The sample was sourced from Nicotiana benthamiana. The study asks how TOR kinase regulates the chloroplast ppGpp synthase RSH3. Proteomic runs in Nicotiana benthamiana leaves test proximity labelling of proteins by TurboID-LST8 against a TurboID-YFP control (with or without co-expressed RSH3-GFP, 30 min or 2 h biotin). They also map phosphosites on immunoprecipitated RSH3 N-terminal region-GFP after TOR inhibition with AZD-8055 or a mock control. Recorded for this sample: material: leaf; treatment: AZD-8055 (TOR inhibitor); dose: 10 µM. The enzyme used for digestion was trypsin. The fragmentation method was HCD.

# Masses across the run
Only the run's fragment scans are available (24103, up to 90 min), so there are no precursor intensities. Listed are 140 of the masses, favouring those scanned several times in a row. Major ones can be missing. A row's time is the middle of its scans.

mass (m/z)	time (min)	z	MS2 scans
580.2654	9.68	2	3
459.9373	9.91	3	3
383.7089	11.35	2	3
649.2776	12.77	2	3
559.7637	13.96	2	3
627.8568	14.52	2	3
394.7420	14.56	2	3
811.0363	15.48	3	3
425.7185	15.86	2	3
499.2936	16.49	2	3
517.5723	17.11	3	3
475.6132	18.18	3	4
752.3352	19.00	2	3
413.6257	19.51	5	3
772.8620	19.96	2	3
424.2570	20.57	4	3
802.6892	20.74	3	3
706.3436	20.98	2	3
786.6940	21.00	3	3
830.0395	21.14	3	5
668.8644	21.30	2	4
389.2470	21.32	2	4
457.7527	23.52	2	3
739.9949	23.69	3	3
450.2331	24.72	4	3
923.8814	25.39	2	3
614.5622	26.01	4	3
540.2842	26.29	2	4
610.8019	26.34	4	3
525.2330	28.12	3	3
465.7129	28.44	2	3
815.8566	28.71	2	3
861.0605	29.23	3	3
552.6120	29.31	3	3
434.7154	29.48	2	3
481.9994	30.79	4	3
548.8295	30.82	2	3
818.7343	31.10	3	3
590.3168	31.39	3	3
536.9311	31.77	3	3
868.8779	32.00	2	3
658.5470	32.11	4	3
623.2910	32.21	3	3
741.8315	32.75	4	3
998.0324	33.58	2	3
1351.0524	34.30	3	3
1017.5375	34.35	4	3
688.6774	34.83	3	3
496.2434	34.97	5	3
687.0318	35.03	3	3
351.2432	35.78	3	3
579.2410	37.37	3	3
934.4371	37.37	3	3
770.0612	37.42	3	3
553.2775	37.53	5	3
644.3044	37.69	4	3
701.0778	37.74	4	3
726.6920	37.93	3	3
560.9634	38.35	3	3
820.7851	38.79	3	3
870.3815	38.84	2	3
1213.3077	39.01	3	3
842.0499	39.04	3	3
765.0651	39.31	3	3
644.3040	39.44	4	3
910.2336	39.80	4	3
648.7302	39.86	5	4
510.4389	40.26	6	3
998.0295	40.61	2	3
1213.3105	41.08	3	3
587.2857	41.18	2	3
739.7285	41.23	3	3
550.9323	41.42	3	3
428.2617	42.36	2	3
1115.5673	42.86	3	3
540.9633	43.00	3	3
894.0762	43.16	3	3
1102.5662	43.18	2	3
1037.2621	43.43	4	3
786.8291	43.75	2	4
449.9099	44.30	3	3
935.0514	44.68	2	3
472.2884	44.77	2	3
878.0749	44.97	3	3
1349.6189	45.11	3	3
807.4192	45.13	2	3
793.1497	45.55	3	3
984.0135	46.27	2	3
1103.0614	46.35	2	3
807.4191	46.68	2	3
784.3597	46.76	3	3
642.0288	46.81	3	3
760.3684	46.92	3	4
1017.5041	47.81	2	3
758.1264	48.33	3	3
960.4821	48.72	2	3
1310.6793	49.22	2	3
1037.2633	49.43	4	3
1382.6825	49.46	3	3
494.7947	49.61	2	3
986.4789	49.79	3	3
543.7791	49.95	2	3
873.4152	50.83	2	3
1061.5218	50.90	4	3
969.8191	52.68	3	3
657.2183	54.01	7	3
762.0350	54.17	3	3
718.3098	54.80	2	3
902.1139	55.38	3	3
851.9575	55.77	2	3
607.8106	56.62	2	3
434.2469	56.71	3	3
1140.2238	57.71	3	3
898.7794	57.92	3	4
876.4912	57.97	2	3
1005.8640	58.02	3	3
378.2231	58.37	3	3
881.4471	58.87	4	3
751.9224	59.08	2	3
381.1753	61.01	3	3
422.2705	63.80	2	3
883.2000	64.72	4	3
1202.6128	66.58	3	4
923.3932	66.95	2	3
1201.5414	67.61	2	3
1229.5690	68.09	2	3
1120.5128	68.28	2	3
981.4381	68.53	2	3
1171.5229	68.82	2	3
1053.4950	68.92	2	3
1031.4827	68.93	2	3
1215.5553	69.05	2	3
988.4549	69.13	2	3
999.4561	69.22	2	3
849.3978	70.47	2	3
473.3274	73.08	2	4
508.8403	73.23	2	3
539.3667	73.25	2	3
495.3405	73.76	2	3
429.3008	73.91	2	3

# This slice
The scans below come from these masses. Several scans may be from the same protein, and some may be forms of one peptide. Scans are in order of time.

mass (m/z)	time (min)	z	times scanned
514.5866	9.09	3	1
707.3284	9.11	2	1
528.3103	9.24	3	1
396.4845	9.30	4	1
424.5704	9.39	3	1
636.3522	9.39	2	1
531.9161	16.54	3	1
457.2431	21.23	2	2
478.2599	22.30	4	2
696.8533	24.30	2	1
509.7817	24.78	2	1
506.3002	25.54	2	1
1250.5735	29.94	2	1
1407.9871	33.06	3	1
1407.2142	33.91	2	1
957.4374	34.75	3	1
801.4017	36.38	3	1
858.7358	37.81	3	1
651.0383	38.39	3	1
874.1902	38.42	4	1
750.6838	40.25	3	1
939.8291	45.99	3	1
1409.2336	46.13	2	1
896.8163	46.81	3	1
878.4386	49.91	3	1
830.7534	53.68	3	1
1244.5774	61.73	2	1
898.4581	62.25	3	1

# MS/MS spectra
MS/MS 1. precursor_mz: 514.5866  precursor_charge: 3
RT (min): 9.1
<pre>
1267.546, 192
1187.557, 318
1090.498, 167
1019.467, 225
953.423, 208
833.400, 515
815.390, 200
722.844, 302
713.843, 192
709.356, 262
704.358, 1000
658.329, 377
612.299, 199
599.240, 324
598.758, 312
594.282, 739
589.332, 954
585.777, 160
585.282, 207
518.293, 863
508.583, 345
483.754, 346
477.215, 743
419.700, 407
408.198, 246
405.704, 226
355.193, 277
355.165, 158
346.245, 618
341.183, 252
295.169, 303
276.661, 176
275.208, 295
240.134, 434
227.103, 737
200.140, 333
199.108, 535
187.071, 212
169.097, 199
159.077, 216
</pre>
Potential peptides: {"PEKPAGEEDAGDAKK": "confident"}
Protein: Plasminogen activator inhibitor 1 RNA-binding protein-like (LOC104217876, A0A1U7VJK4, Nicotiana sylvestris)
Ions assigned: y2 275.208, y3 346.245, y5 518.293, y6 589.332, y6(2+) 295.169, y7 704.358, y8 833.400, y10 1019.467, y11 1090.498, y12 1187.557, y12(2+) 594.282, y13(2+) 658.329, y14(2+) 722.844, b2 227.103, b3 355.193, b7 709.356, b8(2+) 419.700, b9 953.423, b9(2+) 477.215, b12(2+) 598.758, b13 1267.546, y8-H2O 815.390, y8-H2O(2+) 408.198, y12-H2O(2+) 585.282, y14-H2O(2+) 713.843, b3-H2O(2+) 169.097, a2 199.108, parent-H2O(3+) 508.583, int. GE-CO 159.077, int. GE 187.071, int. AK 200.140

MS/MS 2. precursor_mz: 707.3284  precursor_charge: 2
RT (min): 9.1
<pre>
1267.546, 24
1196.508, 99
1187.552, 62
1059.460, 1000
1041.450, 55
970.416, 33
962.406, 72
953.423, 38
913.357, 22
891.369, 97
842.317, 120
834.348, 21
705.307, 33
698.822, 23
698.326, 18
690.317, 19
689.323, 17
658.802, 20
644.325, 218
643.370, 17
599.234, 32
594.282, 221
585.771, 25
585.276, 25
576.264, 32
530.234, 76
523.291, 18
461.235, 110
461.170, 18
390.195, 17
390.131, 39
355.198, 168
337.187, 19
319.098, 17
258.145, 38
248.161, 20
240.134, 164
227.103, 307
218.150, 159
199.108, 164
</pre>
Relative to scan 1, the neutral mass is about 128.10 Da lighter. Recurring here: scan 1's b2, b3, b9 and b13. Shifted by that mass: scan 1's y3 to 218.150 (y2 here), y5 to 390.195 (y4 here), y6 to 461.235 (y5 here), y7 to 576.264 (y6 here), y8 to 705.307 (y7 here).
Potential peptides: {"PEKPAGEEDAGDAK": "confident"}
Protein: Plasminogen activator inhibitor 1 RNA-binding protein-like (LOC104217876, A0A1U7VJK4, Nicotiana sylvestris)
Ions assigned: y2 218.150, y4 390.195, y5 461.235, y6 576.264, y7 705.307, y8 834.348, y9 891.369, y10 962.406, y11 1059.460, y11(2+) 530.234, y12 1187.552, y12(2+) 594.282, y13(2+) 658.802, b2 227.103, b3 355.198, b5 523.291, b9 953.423, b12 1196.508, b13 1267.546, y11-H2O 1041.450, y12-H2O(2+) 585.276, y12-NH3(2+) 585.771, b3-H2O 337.187, a2 199.108, parent-H2O(2+) 698.326, parent-NH3(2+) 698.822, int. EK-H2O 240.134, int. EK 258.145, int. PAGEED 599.234

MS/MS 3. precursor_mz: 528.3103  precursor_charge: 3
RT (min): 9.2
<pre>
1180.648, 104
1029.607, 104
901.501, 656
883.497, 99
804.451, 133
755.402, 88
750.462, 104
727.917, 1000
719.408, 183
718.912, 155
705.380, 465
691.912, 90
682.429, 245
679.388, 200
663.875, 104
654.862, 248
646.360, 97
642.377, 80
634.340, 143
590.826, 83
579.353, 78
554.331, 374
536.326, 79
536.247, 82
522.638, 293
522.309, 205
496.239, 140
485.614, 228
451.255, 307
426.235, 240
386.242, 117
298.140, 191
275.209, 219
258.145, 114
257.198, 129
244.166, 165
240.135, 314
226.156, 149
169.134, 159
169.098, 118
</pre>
Potential peptides: {"KPAEKKPVATEEKK": "confident"}
Protein: Histone H2B (LOC104245889, A0A1U7Y9V8, Nicotiana sylvestris)
Ions assigned: y2 275.209, y5 634.340, y6 705.380, y7 804.451, y8 901.501, y8(2+) 451.255, y9 1029.607, y10(2+) 579.353, y12(2+) 679.388, y13(2+) 727.917, y13(3+) 485.614, b2 226.156, b4 426.235, b5 554.331, b6 682.429, b12(2+) 654.862, b13(2+) 718.912, y2-H2O 257.198, y3-H2O 386.242, y4-H2O(2+) 258.145, y8-H2O 883.497, y13-NH3(2+) 719.408, b5-H2O 536.326, parent-H2O(3+) 522.309, parent-NH3(3+) 522.638, int. PA 169.098, int. PAE 298.140

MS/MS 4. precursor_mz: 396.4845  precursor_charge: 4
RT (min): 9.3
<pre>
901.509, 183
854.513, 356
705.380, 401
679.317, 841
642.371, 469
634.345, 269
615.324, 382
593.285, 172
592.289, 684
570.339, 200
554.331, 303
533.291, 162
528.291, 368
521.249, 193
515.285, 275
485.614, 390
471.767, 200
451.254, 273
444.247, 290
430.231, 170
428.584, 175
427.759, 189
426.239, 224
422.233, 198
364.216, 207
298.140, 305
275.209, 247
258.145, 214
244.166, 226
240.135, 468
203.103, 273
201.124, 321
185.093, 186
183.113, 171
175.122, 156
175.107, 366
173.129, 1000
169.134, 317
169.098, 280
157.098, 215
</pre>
Same neutral mass as scan 3, in a different charge state and at about the same time. Shared peaks include that scan's b4, b5, y2, y5, y6, y8, y8(2+) and y13(3+).
Potential peptides: {"KPAEKKPVATEEKK": "confident"}
Protein: Histone H2B (LOC104245889, A0A1U7Y9V8, Nicotiana sylvestris)
Ions assigned: y2 275.209, y4 533.291, y5 634.345, y6 705.380, y8 901.509, y8(2+) 451.254, y13(3+) 485.614, b4 426.239, b5 554.331, y4-H2O 515.285, y4-H2O(2+) 258.145, int. PAE 298.140

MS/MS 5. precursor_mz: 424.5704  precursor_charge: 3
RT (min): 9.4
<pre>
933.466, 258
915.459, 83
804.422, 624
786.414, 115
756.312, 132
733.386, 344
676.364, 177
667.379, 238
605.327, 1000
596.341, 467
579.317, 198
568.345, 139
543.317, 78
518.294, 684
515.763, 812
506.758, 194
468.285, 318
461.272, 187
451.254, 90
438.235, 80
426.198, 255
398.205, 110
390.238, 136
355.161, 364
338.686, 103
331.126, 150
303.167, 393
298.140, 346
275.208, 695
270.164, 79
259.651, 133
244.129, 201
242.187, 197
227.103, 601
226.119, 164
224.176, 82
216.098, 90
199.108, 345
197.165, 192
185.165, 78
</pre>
Potential peptides: {"LPKEAGASGADKK": "fairly confident"}
Protein: Histone H2B (LOC104245889, A0A1U7Y9V8, Nicotiana sylvestris)
Ions assigned: y2 275.208, y3 390.238, y4 461.272, y5 518.294, y5(2+) 259.651, y6 605.327, y6(2+) 303.167, y7 676.364, y7(2+) 338.686, y8 733.386, y9 804.422, y10 933.466, b4 468.285, b5(2+) 270.164, b6 596.341, b7 667.379, y9-H2O 786.414, y10-H2O 915.459, b4-NH3 451.254, b6-NH3 579.317, a6 568.345, int. GAS 216.098, int. DK 244.129, int. SGAD 331.126

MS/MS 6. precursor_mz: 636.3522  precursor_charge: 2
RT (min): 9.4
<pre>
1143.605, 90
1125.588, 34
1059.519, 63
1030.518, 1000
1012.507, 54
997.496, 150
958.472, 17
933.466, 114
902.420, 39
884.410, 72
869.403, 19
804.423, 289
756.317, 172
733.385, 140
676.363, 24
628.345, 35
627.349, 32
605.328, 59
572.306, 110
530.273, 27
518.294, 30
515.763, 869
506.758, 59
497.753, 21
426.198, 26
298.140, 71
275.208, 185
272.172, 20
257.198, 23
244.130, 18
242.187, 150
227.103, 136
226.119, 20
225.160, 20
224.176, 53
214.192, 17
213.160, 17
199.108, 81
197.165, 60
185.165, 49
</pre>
Potential peptides: {"LKPEAGASGADKK": "leaning"}
Ions assigned: y2 275.208, y5 518.294, y6 605.328, y7 676.363, y8 733.385, y9 804.423, y10 933.466, y11 1030.518, y11(2+) 515.763, b2 242.187, b11 997.496, b12 1125.588, y2-H2O 257.198, y11-H2O 1012.507, y11-H2O(2+) 506.758, b2-H2O 224.176, b2-NH3 225.160, a2 214.192, parent-H2O(2+) 627.349, int. PE-CO 199.108, int. PE 227.103, int. DK 244.130, int. PEA 298.140, int. PEAGA 426.198

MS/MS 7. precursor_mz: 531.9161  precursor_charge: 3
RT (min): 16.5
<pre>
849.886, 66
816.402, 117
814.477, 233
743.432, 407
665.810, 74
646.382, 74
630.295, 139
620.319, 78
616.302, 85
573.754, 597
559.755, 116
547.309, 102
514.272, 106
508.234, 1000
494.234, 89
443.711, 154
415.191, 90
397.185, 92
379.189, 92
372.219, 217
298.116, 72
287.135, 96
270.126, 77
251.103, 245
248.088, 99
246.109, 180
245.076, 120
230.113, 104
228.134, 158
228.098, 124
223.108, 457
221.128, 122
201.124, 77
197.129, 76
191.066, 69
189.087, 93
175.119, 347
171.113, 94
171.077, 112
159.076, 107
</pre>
Potential peptides: {"RQFSTHEEMIAGTS": "confident"}
Protein: 28 kDa heat- and acid-stable phosphoprotein-like (LOC104239934, A0A1U7XTN3, Nicotiana sylvestris)
Ions assigned: b5 620.319, b6(2+) 379.189, b7(2+) 443.711, b8(2+) 508.234, b9(2+) 573.754, b10(2+) 630.295, b11(2+) 665.810, y2-H2O 189.087, y3-H2O 246.109, int. AGT 230.113

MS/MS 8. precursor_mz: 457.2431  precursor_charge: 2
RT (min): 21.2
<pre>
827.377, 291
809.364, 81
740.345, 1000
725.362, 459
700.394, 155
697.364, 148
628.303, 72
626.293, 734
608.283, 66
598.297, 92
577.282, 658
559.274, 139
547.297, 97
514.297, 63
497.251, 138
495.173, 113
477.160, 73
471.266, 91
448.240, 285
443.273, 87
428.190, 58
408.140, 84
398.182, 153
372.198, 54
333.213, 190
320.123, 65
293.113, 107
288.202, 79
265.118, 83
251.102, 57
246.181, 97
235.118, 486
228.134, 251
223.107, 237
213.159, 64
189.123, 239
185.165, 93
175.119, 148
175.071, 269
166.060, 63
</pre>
Potential peptides: no reliable match

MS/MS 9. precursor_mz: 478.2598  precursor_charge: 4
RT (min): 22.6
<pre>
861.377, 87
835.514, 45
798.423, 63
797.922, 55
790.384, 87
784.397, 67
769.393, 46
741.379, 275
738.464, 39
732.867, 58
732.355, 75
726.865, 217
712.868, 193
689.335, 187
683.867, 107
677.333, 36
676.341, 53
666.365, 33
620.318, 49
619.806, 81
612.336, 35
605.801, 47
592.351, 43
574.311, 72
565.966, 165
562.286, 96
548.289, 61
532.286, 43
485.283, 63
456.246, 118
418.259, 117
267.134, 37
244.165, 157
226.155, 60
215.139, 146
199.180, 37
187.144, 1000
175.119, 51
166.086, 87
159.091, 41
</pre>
Potential peptides: {"TLTIDMRDEPGARPIPK": "fairly confident"}
Protein: Uncharacterized protein At2g34160-like (LOC104222383, A0A1U7VVT8, Nicotiana sylvestris)
Ions assigned: y2 244.165, y7 738.464, y8 835.514, y8(2+) 418.259, y12(2+) 683.867, y12(3+) 456.246, y13(2+) 741.379, y14(2+) 797.922, y14(3+) 532.286, y15(3+) 565.966, b2 215.139, y2-H2O 226.155, y13-NH3(2+) 732.867, a2 187.144, y14(2+) iso1 798.423

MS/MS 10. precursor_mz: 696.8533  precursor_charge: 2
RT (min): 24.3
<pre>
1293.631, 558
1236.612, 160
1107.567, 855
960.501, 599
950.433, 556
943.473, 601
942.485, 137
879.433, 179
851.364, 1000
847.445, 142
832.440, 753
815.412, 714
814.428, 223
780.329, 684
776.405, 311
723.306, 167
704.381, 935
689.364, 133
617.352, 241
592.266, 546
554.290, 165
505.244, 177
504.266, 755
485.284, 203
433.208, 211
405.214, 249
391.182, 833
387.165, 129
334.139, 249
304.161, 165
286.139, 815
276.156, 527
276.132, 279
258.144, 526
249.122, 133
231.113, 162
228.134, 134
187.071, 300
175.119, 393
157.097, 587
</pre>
Potential peptides: {"VGEFQQSIIDEK": "confident"}
Protein: Alpha-aminoadipic semialdehyde synthase (LOC104234932, A0A1U7X449, Nicotiana sylvestris)
Ions assigned: y2 276.156, y3 391.182, y4 504.266, y5 617.352, y6 704.381, y7 832.440, y8 960.501, y9 1107.567, y9(2+) 554.290, y10 1236.612, y11 1293.631, b2 157.097, b3 286.139, b4 433.208, y7-H2O 814.428, y7-NH3 815.412, y8-H2O 942.485, y8-NH3 943.473, a3 258.144, a4 405.214, int. GE 187.071, int. FQ 276.132, int. GEF 334.139

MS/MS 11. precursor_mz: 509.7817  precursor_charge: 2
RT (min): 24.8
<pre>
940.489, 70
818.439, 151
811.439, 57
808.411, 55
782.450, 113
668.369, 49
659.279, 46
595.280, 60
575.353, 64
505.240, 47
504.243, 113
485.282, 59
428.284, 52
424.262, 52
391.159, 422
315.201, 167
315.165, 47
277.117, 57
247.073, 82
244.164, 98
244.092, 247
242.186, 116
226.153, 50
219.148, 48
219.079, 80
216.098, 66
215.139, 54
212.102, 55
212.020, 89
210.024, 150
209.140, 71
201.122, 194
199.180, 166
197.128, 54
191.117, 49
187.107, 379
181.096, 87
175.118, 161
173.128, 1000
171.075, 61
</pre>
Potential peptides: {"SINEFLKPA": "confident"}
Protein: Plasminogen activator inhibitor 1 RNA-binding protein-like (LOC104217876, A0A1U7VJK4, Nicotiana sylvestris)
Ions assigned: y2 187.107, y3 315.201, y4 428.284, y5 575.353, y7 818.439, b2 201.122, b3 315.165, a2 173.128, int. NE-CO 216.098, int. KP 226.153, int. LK 242.186, int. NE 244.092, int. EF 277.117, int. NEF 391.159, int. INEF 504.243

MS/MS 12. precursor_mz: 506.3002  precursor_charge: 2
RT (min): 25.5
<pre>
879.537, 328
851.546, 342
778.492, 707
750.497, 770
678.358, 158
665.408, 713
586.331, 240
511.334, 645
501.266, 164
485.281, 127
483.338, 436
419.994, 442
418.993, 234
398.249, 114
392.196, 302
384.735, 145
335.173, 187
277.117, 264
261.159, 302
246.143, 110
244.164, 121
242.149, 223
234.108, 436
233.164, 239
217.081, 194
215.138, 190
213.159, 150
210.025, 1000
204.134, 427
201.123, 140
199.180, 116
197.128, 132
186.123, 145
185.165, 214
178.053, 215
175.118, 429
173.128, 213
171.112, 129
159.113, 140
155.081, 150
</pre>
Potential peptides: {"RLGALPGLTN": "confident"}
Protein: Small ribosomal subunit protein uS4c (rps4, Q3C1H5, Nicotiana sylvestris)
Ions assigned: y2 234.108, y5 501.266, b4 398.249, b5 511.334, b7 665.408, b8 778.492, b9 879.537, y2-NH3 217.081, a5 483.338, a8 750.497, a9 851.546, int. LGA 242.149

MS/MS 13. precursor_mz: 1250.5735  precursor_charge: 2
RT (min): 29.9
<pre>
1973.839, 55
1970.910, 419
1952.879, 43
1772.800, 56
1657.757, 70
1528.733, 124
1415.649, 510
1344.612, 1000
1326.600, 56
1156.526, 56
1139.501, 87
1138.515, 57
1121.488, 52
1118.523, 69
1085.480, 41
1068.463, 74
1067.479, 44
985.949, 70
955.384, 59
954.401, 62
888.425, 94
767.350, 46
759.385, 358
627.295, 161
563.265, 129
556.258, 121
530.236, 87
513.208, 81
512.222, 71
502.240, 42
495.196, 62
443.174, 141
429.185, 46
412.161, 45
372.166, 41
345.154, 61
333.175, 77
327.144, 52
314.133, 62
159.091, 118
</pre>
Potential peptides: {"ANWGTPTDEIAPETEEPVTEGEK": "confident"}
Protein: Plasminogen activator inhibitor 1 RNA-binding protein-like (LOC104217876, A0A1U7VJK4, Nicotiana sylvestris)
Ions assigned: y3 333.175, y5 563.265, y7 759.385, y8 888.425, y10 1118.523, y12 1344.612, y13 1415.649, y14 1528.733, y15 1657.757, y16 1772.800, y18 1970.910, y18(2+) 985.949, b3 372.166, b4 429.185, b5 530.236, b6 627.295, b10 1085.480, b11 1156.526, y12-H2O 1326.600, y18-H2O 1952.879, b4-NH3 412.161, b5-H2O 512.222, b5-NH3 513.208, b9-H2O 954.401, b9-NH3 955.384, b10-H2O 1067.479, b10-NH3 1068.463, b11-H2O 1138.515, b11-NH3 1139.501, a5 502.240, int. PTD 314.133, int. WGT-H2O 327.144, int. WGT 345.154, int. PTDE 443.174, int. PTDEI 556.258, imm(W) 159.091

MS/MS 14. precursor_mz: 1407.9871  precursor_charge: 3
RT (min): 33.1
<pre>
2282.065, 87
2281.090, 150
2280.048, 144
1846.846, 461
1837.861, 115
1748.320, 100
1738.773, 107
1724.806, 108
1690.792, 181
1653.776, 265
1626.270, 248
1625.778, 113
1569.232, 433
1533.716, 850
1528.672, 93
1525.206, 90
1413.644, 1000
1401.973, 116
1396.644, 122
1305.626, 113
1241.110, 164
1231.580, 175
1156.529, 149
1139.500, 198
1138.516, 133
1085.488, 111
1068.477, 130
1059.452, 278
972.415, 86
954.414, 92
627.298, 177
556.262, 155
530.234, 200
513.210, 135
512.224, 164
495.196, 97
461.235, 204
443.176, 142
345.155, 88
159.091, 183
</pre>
Against scan 13, the neutral mass is about 1721.81 Da heavier. Shared peaks include scan 13's b5, b6, b10 and b11. Shifted by that mass, divided by the ion's charge: that scan's y18(2+) to 1846.846 (y35(2+) here).
Potential peptides: {"ANWGTPTDEIAPETEEPVTEGEKIVDPEKPAGEEDAGDAK": "fairly confident"}
Protein: Plasminogen activator inhibitor 1 RNA-binding protein-like (LOC104217876, A0A1U7VJK4, Nicotiana sylvestris)
Ions assigned: y5 461.235, y11 1059.452, y14 1413.644, y15 1528.672, y24(2+) 1241.110, y25(2+) 1305.626, y29(2+) 1533.716, y30(2+) 1569.232, y31(2+) 1625.778, y35(2+) 1846.846, b5 530.234, b6 627.298, b9 972.415, b10 1085.488, b11 1156.529, y29-NH3(2+) 1525.206, y35-H2O(2+) 1837.861, b5-H2O 512.224, b5-NH3 513.210, b10-NH3 1068.477, b11-H2O 1138.516, b11-NH3 1139.500, parent-H2O(3+) 1401.973, int. WGT 345.155, int. PTDE 443.176, int. PTDEI 556.262, imm(W) 159.091, y31(2+) iso1 1626.270

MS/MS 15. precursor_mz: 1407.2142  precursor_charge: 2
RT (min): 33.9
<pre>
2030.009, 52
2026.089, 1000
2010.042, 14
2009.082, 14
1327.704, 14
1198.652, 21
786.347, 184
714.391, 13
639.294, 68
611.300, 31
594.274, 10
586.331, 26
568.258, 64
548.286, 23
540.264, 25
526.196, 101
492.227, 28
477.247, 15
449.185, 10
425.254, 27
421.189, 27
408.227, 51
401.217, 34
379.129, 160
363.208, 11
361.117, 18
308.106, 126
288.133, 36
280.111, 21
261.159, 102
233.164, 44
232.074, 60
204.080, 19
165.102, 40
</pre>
Potential peptides: none found

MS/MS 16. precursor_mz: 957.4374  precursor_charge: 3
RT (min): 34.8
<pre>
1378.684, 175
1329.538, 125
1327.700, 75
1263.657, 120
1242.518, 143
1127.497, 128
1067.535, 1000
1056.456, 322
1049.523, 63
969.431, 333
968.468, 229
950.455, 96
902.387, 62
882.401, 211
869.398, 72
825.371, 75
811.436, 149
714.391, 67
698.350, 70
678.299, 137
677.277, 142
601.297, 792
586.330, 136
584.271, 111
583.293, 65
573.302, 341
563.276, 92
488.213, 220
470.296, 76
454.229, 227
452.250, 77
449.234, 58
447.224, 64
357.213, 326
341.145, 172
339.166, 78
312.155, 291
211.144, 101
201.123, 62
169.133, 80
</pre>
Potential peptides: {"DLLSSDHTVVPVDYSDASSGFDNSTNK": "confident"}
Protein: DNA-directed RNA polymerases II, IV and V subunit 3 (LOC104233993, A0A1U7X4I6, Nicotiana sylvestris)
Ions assigned: y4 449.234, y5 563.276, y6 678.299, y7 825.371, y8 882.401, y9 969.431, y10 1056.456, y11 1127.497, y12 1242.518, y13 1329.538, y17(2+) 902.387, b8 869.398, b9 968.468, b10 1067.535, b12 1263.657, b13 1378.684, b9-H2O 950.455, b10-H2O 1049.523, a2 201.123, int. PVD 312.155, int. PVDYSD 677.277

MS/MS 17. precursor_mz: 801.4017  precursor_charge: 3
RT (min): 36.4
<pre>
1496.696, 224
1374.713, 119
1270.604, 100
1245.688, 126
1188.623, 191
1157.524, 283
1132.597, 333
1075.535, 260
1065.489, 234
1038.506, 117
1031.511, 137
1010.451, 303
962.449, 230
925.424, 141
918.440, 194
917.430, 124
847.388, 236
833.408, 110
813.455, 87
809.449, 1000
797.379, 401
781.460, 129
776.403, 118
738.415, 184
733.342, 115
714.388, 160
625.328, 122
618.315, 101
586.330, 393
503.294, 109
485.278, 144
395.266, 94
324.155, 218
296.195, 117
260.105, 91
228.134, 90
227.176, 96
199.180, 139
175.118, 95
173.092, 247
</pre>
Potential peptides: {"(ac)-SRPELLAPPEIFYNDDEARK": "confident"}
Protein: Probable 18S rRNA (Guanine-N(7))-methyltransferase (LOC104226947, A0A1U7WJB7, Nicotiana sylvestris)
Ions assigned: y4 503.294, y5 618.315, y6 733.342, y7 847.388, y8 1010.451, y9 1157.524, y10 1270.604, y12 1496.696, y13(2+) 797.379, b5 625.328, b6 738.415, b7 809.449, b10 1132.597, b11 1245.688, y4-H2O 485.278, a7 781.460, int. LL-CO 199.180, int. LL 227.176, int. PPE 324.155, int. LLAP 395.266

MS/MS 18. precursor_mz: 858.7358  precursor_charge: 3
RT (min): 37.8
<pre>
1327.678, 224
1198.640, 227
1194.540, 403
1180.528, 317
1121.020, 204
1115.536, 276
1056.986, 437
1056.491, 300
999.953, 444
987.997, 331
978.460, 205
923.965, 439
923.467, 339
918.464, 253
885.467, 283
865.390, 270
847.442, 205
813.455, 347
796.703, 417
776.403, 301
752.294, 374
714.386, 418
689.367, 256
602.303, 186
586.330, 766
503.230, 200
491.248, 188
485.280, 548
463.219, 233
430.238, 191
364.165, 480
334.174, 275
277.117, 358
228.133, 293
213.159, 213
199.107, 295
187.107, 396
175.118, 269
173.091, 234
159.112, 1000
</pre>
Potential peptides: none found

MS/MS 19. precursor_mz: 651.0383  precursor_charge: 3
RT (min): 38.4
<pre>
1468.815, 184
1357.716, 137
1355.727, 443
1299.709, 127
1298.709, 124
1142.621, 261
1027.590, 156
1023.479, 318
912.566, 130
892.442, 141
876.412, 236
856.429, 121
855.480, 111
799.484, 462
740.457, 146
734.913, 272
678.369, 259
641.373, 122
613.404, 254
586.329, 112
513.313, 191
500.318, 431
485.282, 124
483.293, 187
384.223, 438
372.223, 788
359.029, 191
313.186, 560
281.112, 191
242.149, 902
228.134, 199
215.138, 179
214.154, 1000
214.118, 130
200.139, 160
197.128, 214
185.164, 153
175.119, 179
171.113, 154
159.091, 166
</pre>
Potential peptides: {"(cam)-LAAAVLGGVDDIWIKPGAK": "fairly confident"}
Protein: Fibrillarin 2 (fib2, Q1EI36, Nicotiana benthamiana)
Ions assigned: y4 372.223, y5 500.318, y6 613.404, y7 799.484, y8 912.566, y9 1027.590, y10 1142.621, y12 1298.709, y13 1355.727, y13(2+) 678.369, y14 1468.815, y14(2+) 734.913, y17(2+) 855.480, b1 171.113, b2 242.149, b3 313.186, b4 384.223, b5 483.293, y2-H2O 200.139, a2 214.154, int. AAA 214.118, int. LGG 228.134, imm(W) 159.091, y12 iso1 1299.709

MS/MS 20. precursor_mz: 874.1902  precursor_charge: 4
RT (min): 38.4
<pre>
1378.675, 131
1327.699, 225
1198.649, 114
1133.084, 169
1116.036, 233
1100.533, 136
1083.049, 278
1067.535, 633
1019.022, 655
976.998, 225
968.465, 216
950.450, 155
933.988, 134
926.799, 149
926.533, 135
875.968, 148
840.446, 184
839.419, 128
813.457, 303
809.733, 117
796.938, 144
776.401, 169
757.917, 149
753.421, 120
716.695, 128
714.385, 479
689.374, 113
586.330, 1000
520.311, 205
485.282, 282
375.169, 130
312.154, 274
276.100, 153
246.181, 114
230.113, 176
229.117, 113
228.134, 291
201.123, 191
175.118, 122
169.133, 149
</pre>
Relative to scan 16, this peptide measures about 623.44 Da heavier. The peaks in common include that scan's b9, b10 and b13.
Potential peptides: {"DLLSSDHTVVPVDYSDASSGFDNSTNKGIIIVK": "fairly confident"}
Protein: DNA-directed RNA polymerases II, IV and V subunit 3 (LOC104233993, A0A1U7X4I6, Nicotiana sylvestris)
Ions assigned: y2 246.181, y14(2+) 753.421, y15(2+) 796.938, y16(2+) 840.446, y17(2+) 875.968, y19(2+) 976.998, y21(2+) 1116.036, y23(3+) 809.733, b2 229.117, b9 968.465, b10 1067.535, b13 1378.675, b9-H2O 950.450, a2 201.123, int. PVD 312.154

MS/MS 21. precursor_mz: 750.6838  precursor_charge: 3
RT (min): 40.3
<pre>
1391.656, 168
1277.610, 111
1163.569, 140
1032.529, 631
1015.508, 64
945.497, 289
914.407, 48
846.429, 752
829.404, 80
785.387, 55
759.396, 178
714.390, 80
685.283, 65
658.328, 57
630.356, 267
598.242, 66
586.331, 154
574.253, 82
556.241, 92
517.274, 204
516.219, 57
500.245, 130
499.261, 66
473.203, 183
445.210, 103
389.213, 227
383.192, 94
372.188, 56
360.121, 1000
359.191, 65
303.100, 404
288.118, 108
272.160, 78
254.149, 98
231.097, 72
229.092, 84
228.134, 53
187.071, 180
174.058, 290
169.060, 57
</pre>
Potential peptides: {"(ac)-MEGITEGVNNMSVSEIQNQK": "confident"}
Protein: a variant or close relative of Uncharacterized protein At2g34160-like (LOC104222383, A0A1U7VVT8, Nicotiana sylvestris)
Ions assigned: y3 389.213, y4 517.274, y5 630.356, y6 759.396, y7 846.429, y8 945.497, y9 1032.529, y10 1163.569, y11 1277.610, y12 1391.656, b1 174.058, b2 303.100, b3 360.121, b4 473.203, b5 574.253, y3-NH3 372.188, y4-H2O 499.261, y4-NH3 500.245, y7-NH3 829.404, y9-NH3 1015.508, b5-H2O 556.241, b6-H2O 685.283, a4 445.210, int. EG-H2O 169.060, int. EG 187.071, int. NN 229.092, int. TE 231.097, int. GIT-H2O 254.149, int. GIT 272.160, int. TEG 288.118

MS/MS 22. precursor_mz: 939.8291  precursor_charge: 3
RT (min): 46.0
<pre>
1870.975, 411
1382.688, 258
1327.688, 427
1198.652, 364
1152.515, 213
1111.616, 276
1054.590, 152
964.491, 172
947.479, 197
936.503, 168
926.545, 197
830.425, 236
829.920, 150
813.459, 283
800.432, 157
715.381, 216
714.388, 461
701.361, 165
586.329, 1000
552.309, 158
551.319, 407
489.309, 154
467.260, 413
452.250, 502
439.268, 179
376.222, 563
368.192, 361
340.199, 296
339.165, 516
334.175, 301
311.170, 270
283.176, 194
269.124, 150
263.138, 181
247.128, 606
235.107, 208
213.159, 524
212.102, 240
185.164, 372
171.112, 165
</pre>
Potential peptides: {"VLYLGAASGTTVSHVSDLVGPGGVVYAVE": "fairly confident"}
Protein: Fibrillarin 2 (fib2, Q1EI36, Nicotiana benthamiana)
Ions assigned: y2 247.128, y10 947.479, b2 213.159, b3 376.222, b4 489.309, b17(2+) 829.920, b19 1870.975, a2 185.164, int. GPG 212.102, int. GPGG 269.124, int. VGPG 311.170, int. YLG 334.175, b17(2+) iso1 830.425

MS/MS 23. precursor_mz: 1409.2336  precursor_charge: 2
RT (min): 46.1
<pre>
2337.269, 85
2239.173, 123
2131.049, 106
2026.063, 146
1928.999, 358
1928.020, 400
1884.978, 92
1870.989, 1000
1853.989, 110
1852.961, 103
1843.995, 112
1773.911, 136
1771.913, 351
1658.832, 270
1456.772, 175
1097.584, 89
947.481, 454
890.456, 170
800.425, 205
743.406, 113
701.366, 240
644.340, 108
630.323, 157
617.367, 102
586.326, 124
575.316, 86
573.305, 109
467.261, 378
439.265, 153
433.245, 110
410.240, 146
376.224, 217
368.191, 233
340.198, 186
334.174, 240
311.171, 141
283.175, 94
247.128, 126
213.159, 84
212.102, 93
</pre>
The same neutral mass as scan 22, at another charge and at about the same time. The peaks in common include that scan's b2, b3, b19, y2 and y10.
Potential peptides: {"VLYLGAASGTTVSHVSDLVGPGGVVYAVE": "fairly confident"}
Protein: Fibrillarin 2 (fib2, Q1EI36, Nicotiana benthamiana)
Ions assigned: y2 247.128, y9 890.456, y10 947.481, y19 1884.978, b2 213.159, b3 376.224, b6 617.367, b15 1456.772, b17 1658.832, b18 1771.913, b19 1870.989, b20 1928.020, b25 2337.269, b19-H2O 1852.961, int. GPG 212.102, int. VGPG 311.171, int. YLG 334.174, int. PGGVV 410.240, int. VVYA 433.245, int. PGGVVY 573.305

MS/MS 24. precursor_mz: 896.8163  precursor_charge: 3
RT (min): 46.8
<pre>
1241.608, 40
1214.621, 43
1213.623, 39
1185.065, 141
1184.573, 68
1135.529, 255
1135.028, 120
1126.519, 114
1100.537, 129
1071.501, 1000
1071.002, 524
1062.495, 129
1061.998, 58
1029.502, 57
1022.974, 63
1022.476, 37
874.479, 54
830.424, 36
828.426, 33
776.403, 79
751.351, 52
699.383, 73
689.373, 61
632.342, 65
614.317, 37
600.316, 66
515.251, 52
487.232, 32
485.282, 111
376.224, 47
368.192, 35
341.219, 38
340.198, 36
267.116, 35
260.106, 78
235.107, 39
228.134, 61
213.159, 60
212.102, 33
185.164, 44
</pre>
Potential peptides: none found

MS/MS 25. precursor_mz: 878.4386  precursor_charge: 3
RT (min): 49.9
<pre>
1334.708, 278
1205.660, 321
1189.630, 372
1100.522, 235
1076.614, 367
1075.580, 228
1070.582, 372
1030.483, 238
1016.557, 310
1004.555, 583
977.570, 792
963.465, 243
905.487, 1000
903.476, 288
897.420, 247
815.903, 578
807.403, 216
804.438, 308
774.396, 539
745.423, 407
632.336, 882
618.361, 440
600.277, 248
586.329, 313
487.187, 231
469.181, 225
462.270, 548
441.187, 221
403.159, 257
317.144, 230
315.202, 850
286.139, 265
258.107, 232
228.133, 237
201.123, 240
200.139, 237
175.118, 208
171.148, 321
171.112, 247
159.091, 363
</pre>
Potential peptides: {"EGNWISNISQTDVNAVTWGVFPAK": "fairly confident"}
Protein: Methylenetetrahydrofolate reductase (J7EQ04, Nicotiana sylvestris)
Ions assigned: y3 315.202, y4 462.270, y6 618.361, y7 804.438, y8 905.487, y9 1004.555, y11 1189.630, b4 487.187, b5 600.277, y2-H2O 200.139, y2-NH3 201.123, b4-H2O 469.181, int. SQT 317.144, imm(W) 159.091

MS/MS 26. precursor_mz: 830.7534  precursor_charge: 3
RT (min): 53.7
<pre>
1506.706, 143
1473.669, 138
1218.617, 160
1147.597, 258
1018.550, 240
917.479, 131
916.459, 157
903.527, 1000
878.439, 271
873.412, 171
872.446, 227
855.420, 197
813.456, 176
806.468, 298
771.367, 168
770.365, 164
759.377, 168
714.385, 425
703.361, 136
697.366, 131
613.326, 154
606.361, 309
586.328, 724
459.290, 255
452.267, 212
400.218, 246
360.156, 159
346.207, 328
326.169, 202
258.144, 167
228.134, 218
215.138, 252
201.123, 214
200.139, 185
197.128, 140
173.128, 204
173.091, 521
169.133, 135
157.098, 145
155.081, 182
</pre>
Potential peptides: {"ATLNPFDLLGDDAEDPSLFIAQK": "confident"}
Protein: Plasminogen activator inhibitor 1 RNA-binding protein-like (LOC104217876, A0A1U7VJK4, Nicotiana sylvestris)
Ions assigned: y3 346.207, y4 459.290, y5 606.361, y7 806.468, y8 903.527, y8(2+) 452.267, y9 1018.550, y10 1147.597, b2 173.091, b4 400.218, b8 872.446, y2-NH3 258.144, b2-H2O 155.081, b8-NH3 855.420, int. SL-CO 173.128, int. TL-H2O 197.128, int. LN-CO 200.139, int. SL 201.123, int. TL 215.138, int. LN 228.134, int. PFD 360.156

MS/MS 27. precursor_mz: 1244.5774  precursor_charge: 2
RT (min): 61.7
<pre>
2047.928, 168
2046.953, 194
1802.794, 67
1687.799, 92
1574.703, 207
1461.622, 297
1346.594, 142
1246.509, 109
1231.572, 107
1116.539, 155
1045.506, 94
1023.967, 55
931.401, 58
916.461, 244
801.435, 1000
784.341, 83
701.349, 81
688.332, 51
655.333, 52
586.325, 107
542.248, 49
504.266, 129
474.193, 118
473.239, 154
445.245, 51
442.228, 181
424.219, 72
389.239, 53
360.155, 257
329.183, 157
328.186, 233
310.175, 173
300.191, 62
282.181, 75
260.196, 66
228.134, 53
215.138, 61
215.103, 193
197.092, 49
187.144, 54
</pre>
Potential peptides: {"(ac)-ATLNPFDLLDDDAEDPSLDELK": "fairly confident"}
Protein: RGG repeats nuclear RNA binding protein A isoform 1 (LOC107782412, A0ABD8EX81, Nicotiana tabacum)
Ions assigned: y2 260.196, y3 389.239, y4 504.266, y7 801.435, y8 916.461, y9 1045.506, y10 1116.539, y11 1231.572, y12 1346.594, y13 1461.622, y14 1574.703, y15 1687.799, y18 2046.953, y18(2+) 1023.967, b2 215.103, b3 328.186, b4 442.228, b2-H2O 197.092, b3-H2O 310.175, b4-H2O 424.219, a3 300.191, int. TL-CO 187.144, int. TL 215.138, int. LN 228.134, int. TLN 329.183, int. PFD 360.155, int. PFDL 473.239, int. PSLDE 542.248, int. PFDLL 586.325, int. PSLDEL 655.333, int. PFDLLD 701.349

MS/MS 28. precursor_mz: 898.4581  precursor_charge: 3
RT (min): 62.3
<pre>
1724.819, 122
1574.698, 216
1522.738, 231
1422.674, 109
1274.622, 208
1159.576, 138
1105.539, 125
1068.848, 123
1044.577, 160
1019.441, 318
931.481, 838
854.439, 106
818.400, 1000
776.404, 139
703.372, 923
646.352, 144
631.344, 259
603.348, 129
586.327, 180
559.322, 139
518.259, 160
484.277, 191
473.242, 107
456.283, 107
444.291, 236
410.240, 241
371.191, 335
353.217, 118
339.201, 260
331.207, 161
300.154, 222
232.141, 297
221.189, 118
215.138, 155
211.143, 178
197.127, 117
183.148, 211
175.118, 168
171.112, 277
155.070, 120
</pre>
Potential peptides: {"GIEALFPIQAMTFDDILDGSDLVGR": "confident"}
Protein: RNA helicase (LOC104218735, A0A1U7VHP2, Nicotiana sylvestris)
Ions assigned: y1 175.118, y2 232.141, y3 331.207, y4 444.291, y5 559.322, y6 646.352, y7 703.372, y8 818.400, y9 931.481, y10 1044.577, y12 1274.622, y14 1522.738, y16 1724.819, y20(2+) 1105.539, b2 171.112, b3 300.154, b4 371.191, b5 484.277, b6 631.344, a5 456.283, a6 603.348, int. PI-CO 183.148, int. PI 211.143, int. PIQ 339.201, int. PIQA 410.240

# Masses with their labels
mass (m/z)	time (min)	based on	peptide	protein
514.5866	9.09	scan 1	PEKPAGEEDAGDAKK	Plasminogen activator inhibitor 1 RNA-binding protein-like (A0A1U7VJK4)
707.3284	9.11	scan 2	PEKPAGEEDAGDAK	Plasminogen activator inhibitor 1 RNA-binding protein-like (A0A1U7VJK4)
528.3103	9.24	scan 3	KPAEKKPVATEEKK	Histone H2B (A0A1U7Y9V8)
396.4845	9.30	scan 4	KPAEKKPVATEEKK	Histone H2B (A0A1U7Y9V8)
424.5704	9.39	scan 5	LPKEAGASGADKK	Histone H2B (A0A1U7Y9V8)
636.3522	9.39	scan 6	LKPEAGASGADKK (uncertain)	-
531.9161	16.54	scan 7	RQFSTHEEMIAGTS	28 kDa heat- and acid-stable phosphoprotein-like (A0A1U7XTN3)
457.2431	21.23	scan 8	unknown	-
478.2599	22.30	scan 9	TLTIDMRDEPGARPIPK	Uncharacterized protein At2g34160-like (A0A1U7VVT8)
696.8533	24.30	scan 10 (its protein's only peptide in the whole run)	VGEFQQSIIDEK	Alpha-aminoadipic semialdehyde synthase (A0A1U7X449) (rests on one peptide)
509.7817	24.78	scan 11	SINEFLKPA	Plasminogen activator inhibitor 1 RNA-binding protein-like (A0A1U7VJK4)
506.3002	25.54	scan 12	RLGALPGLTN	rps4
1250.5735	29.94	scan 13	ANWGTPTDEIAPETEEPVTEGEK	Plasminogen activator inhibitor 1 RNA-binding protein-like (A0A1U7VJK4)
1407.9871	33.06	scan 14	ANWGTPTDEIAPETEEPVTEGEKIVDPEKPAGEEDAGDAK	Plasminogen activator inhibitor 1 RNA-binding protein-like (A0A1U7VJK4)
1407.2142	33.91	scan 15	unknown	-
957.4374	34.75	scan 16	DLLSSDHTVVPVDYSDASSGFDNSTNK	DNA-directed RNA polymerases II, IV and V subunit 3 (A0A1U7X4I6)
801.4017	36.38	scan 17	(ac)-SRPELLAPPEIFYNDDEARK	Probable 18S rRNA (Guanine-N(7))-methyltransferase (A0A1U7WJB7)
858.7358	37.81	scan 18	unknown	-
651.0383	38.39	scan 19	(cam)-LAAAVLGGVDDIWIKPGAK	fib2
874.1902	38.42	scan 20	DLLSSDHTVVPVDYSDASSGFDNSTNKGIIIVK	DNA-directed RNA polymerases II, IV and V subunit 3 (A0A1U7X4I6)
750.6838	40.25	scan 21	(ac)-MEGITEGVNNMSVSEIQNQK	a variant or close relative of Uncharacterized protein At2g34160-like (A0A1U7VVT8)
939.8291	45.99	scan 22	VLYLGAASGTTVSHVSDLVGPGGVVYAVE	fib2
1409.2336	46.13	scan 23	VLYLGAASGTTVSHVSDLVGPGGVVYAVE	fib2
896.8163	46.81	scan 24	unknown	-
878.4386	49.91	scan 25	EGNWISNISQTDVNAVTWGVFPAK	Methylenetetrahydrofolate reductase (J7EQ04)
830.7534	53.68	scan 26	ATLNPFDLLGDDAEDPSLFIAQK	Plasminogen activator inhibitor 1 RNA-binding protein-like (A0A1U7VJK4)
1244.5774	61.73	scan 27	(ac)-ATLNPFDLLDDDAEDPSLDELK	RGG repeats nuclear RNA binding protein A isoform 1 (A0ABD8EX81)
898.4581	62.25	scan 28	GIEALFPIQAMTFDDILDGSDLVGR	RNA helicase (A0A1U7VHP2)

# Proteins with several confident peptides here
- Scans 1, 2, 11, 13, 14 and 26: 6 peptides of Plasminogen activator inhibitor 1 RNA-binding protein-like (LOC104217876, A0A1U7VJK4, Nicotiana sylvestris). These scans cover residues 2-24, 182-222 and 309-317 of its 369 residues.
- Scans 3, 4 and 5: 2 peptides of Histone H2B (LOC104245889, A0A1U7Y9V8, Nicotiana sylvestris). These scans cover residues 8-21 and 37-49 of its 148 residues.
- Scans 9 and 21: 2 peptides of Uncharacterized protein At2g34160-like (LOC104222383, A0A1U7VVT8, Nicotiana sylvestris) or of its close relatives.
- Scans 16 and 20: 2 peptides of DNA-directed RNA polymerases II, IV and V subunit 3 (LOC104233993, A0A1U7X4I6, Nicotiana sylvestris). These scans cover residues 124-156 of its 318 residues.
- Scans 19, 22 and 23: 2 peptides of Fibrillarin 2 (fib2, Q1EI36, Nicotiana benthamiana). These scans cover residues 135-182 of its 314 residues.